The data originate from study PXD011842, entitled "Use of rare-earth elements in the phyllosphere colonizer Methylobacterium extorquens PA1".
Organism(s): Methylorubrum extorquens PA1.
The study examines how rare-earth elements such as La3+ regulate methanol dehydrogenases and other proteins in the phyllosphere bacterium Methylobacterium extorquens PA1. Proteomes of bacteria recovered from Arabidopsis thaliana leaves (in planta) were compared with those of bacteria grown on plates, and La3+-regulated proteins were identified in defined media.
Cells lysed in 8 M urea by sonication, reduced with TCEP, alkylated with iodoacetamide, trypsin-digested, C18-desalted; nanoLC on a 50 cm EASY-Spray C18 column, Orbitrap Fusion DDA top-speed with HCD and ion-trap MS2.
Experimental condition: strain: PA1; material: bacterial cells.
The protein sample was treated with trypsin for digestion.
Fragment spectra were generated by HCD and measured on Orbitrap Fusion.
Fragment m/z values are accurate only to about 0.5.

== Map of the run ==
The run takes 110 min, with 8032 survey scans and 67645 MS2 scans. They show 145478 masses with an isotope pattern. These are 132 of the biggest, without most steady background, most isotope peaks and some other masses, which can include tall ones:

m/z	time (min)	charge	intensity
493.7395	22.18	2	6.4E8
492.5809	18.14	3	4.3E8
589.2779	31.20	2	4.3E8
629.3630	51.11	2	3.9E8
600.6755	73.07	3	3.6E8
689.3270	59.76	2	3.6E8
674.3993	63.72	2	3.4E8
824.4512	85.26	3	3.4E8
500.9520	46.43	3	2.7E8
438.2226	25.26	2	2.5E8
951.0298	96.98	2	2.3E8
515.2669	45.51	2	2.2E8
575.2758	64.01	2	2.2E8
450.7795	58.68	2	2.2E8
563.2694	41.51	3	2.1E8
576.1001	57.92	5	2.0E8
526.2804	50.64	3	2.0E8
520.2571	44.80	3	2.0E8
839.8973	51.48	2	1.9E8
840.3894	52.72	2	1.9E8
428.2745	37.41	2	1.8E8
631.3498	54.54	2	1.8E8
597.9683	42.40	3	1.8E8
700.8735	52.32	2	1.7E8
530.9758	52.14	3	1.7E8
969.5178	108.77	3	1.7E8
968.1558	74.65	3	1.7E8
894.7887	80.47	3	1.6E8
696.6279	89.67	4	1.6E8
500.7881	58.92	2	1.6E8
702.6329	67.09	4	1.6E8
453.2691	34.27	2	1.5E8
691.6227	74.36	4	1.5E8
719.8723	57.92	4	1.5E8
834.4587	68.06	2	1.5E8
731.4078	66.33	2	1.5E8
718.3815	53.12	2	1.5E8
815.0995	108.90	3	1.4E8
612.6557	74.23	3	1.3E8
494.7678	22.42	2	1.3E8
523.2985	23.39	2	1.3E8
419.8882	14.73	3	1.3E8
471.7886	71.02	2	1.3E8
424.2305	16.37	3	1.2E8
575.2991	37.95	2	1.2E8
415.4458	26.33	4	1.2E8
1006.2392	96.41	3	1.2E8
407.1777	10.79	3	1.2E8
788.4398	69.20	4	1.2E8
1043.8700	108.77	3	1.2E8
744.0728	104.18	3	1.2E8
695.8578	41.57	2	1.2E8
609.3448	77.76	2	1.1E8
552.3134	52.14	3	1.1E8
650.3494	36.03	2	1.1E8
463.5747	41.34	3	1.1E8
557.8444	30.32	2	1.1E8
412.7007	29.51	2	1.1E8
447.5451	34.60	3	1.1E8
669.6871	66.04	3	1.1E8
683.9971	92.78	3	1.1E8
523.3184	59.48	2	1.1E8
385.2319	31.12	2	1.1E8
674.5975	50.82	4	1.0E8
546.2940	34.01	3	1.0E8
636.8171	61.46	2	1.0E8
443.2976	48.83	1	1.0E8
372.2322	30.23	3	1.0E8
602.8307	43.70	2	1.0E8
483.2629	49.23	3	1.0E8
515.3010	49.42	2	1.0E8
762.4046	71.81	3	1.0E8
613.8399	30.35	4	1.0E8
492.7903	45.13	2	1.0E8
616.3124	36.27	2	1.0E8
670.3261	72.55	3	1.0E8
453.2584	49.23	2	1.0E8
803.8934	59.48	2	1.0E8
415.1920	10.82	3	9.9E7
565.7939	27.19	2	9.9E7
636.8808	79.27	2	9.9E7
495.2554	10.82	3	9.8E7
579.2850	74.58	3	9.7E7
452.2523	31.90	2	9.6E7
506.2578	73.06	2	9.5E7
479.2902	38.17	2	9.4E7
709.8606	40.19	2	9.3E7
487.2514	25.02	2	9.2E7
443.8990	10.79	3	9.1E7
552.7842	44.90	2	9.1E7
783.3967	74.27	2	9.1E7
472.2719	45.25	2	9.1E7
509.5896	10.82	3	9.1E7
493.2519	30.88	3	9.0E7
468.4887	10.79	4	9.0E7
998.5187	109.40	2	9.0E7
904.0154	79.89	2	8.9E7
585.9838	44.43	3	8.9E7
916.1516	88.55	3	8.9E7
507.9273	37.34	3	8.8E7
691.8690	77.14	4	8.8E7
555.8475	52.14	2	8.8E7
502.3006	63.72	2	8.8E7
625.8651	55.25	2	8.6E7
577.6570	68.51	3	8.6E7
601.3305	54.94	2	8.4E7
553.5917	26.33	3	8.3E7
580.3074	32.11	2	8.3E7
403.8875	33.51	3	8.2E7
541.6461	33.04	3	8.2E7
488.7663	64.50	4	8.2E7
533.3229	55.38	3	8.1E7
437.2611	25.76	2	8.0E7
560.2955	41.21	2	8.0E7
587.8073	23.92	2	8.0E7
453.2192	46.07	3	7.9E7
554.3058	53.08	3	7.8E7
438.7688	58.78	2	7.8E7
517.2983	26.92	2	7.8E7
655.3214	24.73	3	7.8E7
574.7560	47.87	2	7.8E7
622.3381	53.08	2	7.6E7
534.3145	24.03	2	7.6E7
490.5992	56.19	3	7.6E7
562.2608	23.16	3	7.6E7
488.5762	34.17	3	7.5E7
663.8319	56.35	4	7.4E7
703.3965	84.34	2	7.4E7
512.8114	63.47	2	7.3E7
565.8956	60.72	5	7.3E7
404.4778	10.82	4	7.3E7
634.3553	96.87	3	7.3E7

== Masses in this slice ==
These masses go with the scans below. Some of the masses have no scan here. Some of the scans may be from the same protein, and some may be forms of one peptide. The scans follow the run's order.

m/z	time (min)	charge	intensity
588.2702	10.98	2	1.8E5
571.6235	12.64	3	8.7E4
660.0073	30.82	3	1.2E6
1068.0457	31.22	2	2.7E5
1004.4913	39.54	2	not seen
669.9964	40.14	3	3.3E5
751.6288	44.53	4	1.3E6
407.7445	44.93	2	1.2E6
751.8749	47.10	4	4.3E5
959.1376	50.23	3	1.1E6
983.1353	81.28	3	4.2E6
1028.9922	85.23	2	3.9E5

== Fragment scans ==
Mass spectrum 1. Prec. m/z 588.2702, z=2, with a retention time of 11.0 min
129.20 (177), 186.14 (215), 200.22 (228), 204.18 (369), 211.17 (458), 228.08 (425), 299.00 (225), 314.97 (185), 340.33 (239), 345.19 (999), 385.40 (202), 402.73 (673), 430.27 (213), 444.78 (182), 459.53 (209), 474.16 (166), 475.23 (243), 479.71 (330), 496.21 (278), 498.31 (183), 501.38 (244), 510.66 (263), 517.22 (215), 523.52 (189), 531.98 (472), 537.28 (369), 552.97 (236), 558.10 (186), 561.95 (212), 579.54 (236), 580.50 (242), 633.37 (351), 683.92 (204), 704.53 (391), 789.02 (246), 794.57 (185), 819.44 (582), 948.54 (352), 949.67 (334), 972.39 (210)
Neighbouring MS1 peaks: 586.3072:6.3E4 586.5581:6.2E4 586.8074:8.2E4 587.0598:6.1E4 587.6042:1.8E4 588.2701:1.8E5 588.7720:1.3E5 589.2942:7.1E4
Best match: LNEDAHYEGK - confident, 99%
Fragment ions: 129.20 y1-H2O, 186.14 y2-H2O, 200.22 a2, 204.18 y2, 211.17 b2-NH3, 228.08 b2, 340.33 b3-NH3, 496.21 y4, 531.98 y9++, 579.54 parent-H2O++, 633.37 y5, 704.53 y6, 819.44 y7, 948.54 y8, 972.39 b8

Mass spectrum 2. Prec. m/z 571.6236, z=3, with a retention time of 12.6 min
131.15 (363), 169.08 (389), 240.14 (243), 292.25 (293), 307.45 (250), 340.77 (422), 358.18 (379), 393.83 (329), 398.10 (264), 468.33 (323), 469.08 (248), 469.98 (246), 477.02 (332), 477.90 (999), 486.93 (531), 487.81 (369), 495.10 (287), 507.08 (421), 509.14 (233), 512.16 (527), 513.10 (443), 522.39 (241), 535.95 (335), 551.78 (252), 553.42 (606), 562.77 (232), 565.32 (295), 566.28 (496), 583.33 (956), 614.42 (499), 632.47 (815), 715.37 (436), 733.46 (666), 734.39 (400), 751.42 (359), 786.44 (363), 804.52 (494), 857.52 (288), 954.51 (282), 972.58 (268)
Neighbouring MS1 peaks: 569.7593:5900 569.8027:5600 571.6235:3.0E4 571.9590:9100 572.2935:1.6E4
Best match: SAPGTAANAPAATGSAGAAAK - fairly confident, 90%
Fragment ions: 131.15 a2, 486.93 y12++, 522.39 y13++, 632.47 y8, 733.46 y9, 734.39 y9 isotope, 804.52 y10, 857.52 y11-H2O, 954.51 y12-H2O, 972.58 y12

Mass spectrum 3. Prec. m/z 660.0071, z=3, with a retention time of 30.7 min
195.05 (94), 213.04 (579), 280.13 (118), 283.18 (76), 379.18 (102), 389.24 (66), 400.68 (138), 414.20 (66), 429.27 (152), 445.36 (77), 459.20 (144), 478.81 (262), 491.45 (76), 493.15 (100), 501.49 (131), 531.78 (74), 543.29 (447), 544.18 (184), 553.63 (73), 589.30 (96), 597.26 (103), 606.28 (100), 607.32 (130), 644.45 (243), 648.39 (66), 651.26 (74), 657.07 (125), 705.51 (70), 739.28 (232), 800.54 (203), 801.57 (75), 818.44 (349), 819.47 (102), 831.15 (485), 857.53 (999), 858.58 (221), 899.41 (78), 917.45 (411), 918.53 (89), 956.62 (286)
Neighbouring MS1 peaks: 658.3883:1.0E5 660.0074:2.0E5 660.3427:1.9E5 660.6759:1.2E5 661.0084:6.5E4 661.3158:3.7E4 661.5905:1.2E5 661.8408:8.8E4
Best match: M[Oxidation]ESAFDVIIVGGGAAGIGAAR - tentative, 60%
Fragment ions: 400.68 y10++, 429.27 y11++, 478.81 y12++, 800.54 y10, 801.57 y10 isotope, 831.15 b18++, 857.53 y11, 858.58 y11 isotope, 956.62 y12

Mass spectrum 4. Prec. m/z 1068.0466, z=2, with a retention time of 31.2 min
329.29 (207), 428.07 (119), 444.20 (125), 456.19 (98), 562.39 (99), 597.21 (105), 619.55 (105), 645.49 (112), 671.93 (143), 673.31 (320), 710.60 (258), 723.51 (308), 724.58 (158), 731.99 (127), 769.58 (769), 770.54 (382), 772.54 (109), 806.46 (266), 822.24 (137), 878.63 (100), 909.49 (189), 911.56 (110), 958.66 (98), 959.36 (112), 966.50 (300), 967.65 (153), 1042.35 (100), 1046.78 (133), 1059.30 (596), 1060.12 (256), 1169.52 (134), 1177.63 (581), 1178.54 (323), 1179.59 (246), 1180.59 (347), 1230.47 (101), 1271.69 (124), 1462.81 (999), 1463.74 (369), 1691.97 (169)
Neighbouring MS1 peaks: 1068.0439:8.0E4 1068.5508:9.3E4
Best match: KVTDTQPGQLTGPTNGPNGPR - fairly confident, 90%
Fragment ions: 329.29 b3 or y3, 444.20 b4, 597.21 y6, 645.49 a6, 673.31 b6, 731.99 y15++, 909.49 y9, 966.50 y10, 967.65 y10 isotope, 1059.30 parent-H2O++, 1169.52 b11, 1180.59 y12, 1462.81 y15, 1463.74 y15 isotope, 1691.97 y17

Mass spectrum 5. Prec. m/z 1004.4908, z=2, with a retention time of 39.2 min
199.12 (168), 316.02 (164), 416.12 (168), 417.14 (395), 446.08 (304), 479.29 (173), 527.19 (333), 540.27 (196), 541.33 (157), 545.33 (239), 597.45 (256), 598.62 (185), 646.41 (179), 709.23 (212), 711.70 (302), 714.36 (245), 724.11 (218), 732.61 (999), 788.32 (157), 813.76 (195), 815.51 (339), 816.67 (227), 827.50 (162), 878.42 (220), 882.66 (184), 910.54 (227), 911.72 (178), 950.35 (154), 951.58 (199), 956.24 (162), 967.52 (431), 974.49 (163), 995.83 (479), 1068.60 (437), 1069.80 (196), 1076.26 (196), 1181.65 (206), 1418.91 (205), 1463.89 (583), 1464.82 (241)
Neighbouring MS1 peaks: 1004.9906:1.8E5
Best match: VTDTQPGQLTGPTN[Deamidated]GPNGPR - leaning, 70% / VTDTQPGQLTGPTNGPN[Deamidated]GPR - doubtful, 20%
The fragments leave the site open.
Fragment ions, taking the likeliest candidate: 417.14 b4, 527.19 b5-H2O, 540.27 y5, 545.33 b5, 597.45 y6, 646.41 y13-H2O++, 732.61 y15++, 827.50 b8, 910.54 y9, 967.52 y10, 995.83 parent-H2O++, 1068.60 y11, 1181.65 y12, 1463.89 y15, 1464.82 y15 isotope

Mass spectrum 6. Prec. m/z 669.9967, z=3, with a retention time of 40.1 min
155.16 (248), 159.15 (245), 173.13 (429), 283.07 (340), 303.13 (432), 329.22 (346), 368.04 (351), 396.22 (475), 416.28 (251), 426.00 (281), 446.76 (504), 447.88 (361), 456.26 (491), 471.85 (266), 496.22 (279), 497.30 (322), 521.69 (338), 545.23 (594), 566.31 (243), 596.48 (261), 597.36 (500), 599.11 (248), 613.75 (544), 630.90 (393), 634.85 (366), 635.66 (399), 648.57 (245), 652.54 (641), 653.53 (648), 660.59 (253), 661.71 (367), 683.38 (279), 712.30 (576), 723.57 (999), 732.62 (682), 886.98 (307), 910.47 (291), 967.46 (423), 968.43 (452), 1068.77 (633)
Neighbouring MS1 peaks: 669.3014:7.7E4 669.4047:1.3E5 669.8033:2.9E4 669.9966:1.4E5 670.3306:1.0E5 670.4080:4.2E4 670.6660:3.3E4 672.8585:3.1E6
Best match: VTDTQPGQLTGPTN[Deamidated]GPNGPR - fairly confident, 85%
Fragment ions: 173.13 a2, 329.22 y3, 521.69 b10++, 545.23 b5, 597.36 y6, 712.30 y7, 732.62 y15++, 910.47 y9, 967.46 y10

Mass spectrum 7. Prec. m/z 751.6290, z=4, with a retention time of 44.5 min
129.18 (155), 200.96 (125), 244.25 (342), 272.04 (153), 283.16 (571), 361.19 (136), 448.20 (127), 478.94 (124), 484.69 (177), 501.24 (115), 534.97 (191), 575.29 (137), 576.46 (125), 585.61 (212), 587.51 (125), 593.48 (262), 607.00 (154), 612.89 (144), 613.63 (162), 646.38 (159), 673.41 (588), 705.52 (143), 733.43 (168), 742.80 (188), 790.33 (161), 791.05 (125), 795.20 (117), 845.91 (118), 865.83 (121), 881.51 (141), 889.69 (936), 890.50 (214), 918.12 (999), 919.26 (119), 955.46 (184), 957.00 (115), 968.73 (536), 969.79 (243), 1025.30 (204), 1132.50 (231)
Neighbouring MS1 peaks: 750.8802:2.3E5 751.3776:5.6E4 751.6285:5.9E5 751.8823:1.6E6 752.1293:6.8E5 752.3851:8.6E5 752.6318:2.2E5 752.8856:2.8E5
Best match: KVTDTQPGQLTGPTNGPNGPRADAEWAPK - fairly confident, 90%
Fragment ions: 129.18 y1-H2O, 244.25 y2, 501.24 y4, 534.97 b10++, 585.61 b11++, 593.48 y17+++, 646.38 y19+++, 673.41 b6, 733.43 y14++, 889.69 y17++, 918.12 y18++, 955.46 b9, 968.73 y19++, 1025.30 y20++

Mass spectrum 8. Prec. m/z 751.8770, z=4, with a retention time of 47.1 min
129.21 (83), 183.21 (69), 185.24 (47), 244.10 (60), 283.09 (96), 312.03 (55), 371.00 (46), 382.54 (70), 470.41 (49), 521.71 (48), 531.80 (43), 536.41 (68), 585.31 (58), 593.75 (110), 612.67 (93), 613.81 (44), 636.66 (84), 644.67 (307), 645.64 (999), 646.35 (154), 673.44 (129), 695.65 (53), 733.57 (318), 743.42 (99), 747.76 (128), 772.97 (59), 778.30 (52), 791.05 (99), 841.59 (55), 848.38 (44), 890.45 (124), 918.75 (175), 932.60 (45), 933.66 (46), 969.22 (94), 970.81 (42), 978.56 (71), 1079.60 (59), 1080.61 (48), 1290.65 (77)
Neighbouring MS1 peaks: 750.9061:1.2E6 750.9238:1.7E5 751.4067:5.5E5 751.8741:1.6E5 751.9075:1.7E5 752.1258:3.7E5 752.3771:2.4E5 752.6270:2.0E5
Relative to scan 7, this peptide measures about 0.99 Da heavier. The peaks in common include that scan's b6, b11++, y2, y14++, y17+++, y19++ and y19+++.
Best match: KVTDTQPGQLTGPTN[Deamidated]GPNGPRADAEWAPK - tentative, 60% / KVTDTQPGQLTGPTNGPN[Deamidated]GPRADAEWAPK - doubtful, 20%
The fragments leave the site open.
Fragment ions, taking the likeliest candidate: 129.21 y1-H2O, 244.10 y2, 585.31 b11++, 593.75 y17+++, 612.67 y18+++, 646.35 y19+++, 673.44 b6, 733.57 y14++, 747.76 parent-H2O++++, 778.30 y23+++, 791.05 y15++, 841.59 y16++, 918.75 y18++, 969.22 y19++

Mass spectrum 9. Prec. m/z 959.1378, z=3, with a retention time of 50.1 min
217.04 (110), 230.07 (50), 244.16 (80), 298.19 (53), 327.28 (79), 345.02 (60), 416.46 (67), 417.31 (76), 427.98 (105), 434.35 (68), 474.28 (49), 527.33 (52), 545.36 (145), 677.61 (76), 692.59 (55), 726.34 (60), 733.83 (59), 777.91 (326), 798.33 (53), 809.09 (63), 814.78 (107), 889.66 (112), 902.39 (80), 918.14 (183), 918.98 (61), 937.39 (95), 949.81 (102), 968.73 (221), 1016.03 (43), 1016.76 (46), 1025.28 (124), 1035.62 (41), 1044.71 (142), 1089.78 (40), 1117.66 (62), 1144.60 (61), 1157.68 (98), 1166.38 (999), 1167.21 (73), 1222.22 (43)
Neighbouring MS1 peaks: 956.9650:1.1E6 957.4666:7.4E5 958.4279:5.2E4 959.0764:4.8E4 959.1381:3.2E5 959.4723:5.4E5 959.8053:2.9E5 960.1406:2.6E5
Relative to scan 7, the neutral mass is about 128.10 Da lighter. Recurring here: scan 7's y2, y17++, y18++, y19++ and y20++. Shifted by that mass: scan 7's b6 to 545.36 (b5 here).
Best match: VTDTQPGQLTGPTNGPNGPRADAEWAPK - fairly confident, 90%
Fragment ions: 244.16 y2, 417.31 b4, 545.36 b5, 777.91 y23+++, 798.33 y7-H2O, 889.66 y17++, 918.14 y18++, 968.73 y19++, 1025.28 y20++, 1117.66 y22++, 1166.38 y23++

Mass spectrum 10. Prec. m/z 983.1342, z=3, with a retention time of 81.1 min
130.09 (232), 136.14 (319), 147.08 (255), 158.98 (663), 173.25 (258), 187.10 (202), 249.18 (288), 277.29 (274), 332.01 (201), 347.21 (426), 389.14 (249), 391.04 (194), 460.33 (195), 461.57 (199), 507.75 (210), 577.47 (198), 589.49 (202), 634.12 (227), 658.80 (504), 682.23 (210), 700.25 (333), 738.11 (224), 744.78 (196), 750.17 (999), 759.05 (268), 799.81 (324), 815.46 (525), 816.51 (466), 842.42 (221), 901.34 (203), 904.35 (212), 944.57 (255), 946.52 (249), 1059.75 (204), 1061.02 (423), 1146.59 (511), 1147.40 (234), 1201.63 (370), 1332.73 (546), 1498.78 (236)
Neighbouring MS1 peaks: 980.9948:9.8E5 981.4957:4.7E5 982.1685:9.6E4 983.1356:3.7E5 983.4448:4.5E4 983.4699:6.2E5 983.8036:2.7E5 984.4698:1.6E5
Best match: IYNAEDGKFYDVTVWSDEPEELTVK - confident, 99%
Fragment ions: 130.09 y1-NH3 or b2-H2O++, 136.14 Imm-Y, 147.08 y1, 158.98 Imm-W, 249.18 a2, 277.29 b2, 347.21 y3, 460.33 y4, 589.49 y5, 658.80 b11++, 750.17 b13-H2O++, 759.05 b13++, 815.46 y7, 901.34 b15++, 944.57 y8, 946.52 y16-H2O++, 1059.75 y9, 1146.59 y10, 1147.40 y10 isotope, 1201.63 b10, 1332.73 y11, 1498.78 b13-H2O

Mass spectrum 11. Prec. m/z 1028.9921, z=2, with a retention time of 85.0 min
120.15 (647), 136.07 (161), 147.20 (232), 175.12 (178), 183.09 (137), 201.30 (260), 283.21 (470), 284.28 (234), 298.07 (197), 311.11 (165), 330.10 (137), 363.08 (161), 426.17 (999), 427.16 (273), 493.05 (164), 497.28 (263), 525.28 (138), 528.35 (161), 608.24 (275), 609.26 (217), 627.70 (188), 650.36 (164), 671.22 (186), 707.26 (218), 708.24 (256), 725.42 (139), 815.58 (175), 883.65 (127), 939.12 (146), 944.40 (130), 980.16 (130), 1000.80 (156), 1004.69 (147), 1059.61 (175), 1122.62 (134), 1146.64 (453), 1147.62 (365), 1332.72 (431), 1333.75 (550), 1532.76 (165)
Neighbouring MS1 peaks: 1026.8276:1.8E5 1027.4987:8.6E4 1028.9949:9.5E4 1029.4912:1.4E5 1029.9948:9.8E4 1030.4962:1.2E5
Compared with scan 10, this peptide measures about 890.41 Da lighter. Recurring here: that scan's y1, y7, y9, y10 and y11. Moved by the same mass: scan 10's b10 to 311.11 (b2 here).
Best match: FYDVTVWSDEPEELTVK - confident, 99%
Fragment ions: 136.07 Imm-Y, 147.20 y1, 283.21 a2, 311.11 b2, 426.17 b3, 427.16 b3 isotope, 497.28 a4, 525.28 b4, 608.24 b5-H2O, 725.42 b6, 815.58 y7, 883.65 a7, 1059.61 y9, 1146.64 y10, 1147.62 y10 isotope, 1332.72 y11, 1532.76 y13

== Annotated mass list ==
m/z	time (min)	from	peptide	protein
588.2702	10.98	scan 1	LNEDAHYEGK	DUF2147 domain-containing protein (A0AAX3WAI9)
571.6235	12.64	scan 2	SAPGTAANAPAATGSAGAAAK	DUF2147 domain-containing protein (A0AAX3WAI9)
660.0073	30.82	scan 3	M[Oxidation]ESAFDVIIVGGGAAGIGAAR (uncertain)	Tryptophan 2-monooxygenase (B7KSE1), if the peptide is right
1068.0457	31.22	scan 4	KVTDTQPGQLTGPTNGPNGPR	DUF2147 domain-containing protein (A0AAX3WAI9)
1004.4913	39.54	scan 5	VTDTQPGQLTGPTN[Deamidated]GPNGPR (site uncertain)	DUF2147 domain-containing protein (A0AAX3WAI9)
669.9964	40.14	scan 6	VTDTQPGQLTGPTN[Deamidated]GPNGPR	DUF2147 domain-containing protein (A0AAX3WAI9)
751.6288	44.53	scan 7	KVTDTQPGQLTGPTNGPNGPRADAEWAPK	DUF2147 domain-containing protein (A0AAX3WAI9)
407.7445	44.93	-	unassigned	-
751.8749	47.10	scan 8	KVTDTQPGQLTGPTN[Deamidated]GPNGPRADAEWAPK (uncertain)	DUF2147 domain-containing protein (A0AAX3WAI9), if the peptide is right
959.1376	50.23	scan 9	VTDTQPGQLTGPTNGPNGPRADAEWAPK	DUF2147 domain-containing protein (A0AAX3WAI9)
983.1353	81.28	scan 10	IYNAEDGKFYDVTVWSDEPEELTVK	DUF2147 domain-containing protein (A0AAX3WAI9)
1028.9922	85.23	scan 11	FYDVTVWSDEPEELTVK	DUF2147 domain-containing protein (A0AAX3WAI9)

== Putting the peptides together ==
- Scans 1, 2, 4, 5, 6, 7, 9, 10 and 11: 8 peptides of DUF2147 domain-containing protein (KEC54_18765, A0AAX3WAI9, Methylorubrum extorquens). These scans cover residues 114-148 and 163-212 of its 229 residues. Scan 8 may belong here too.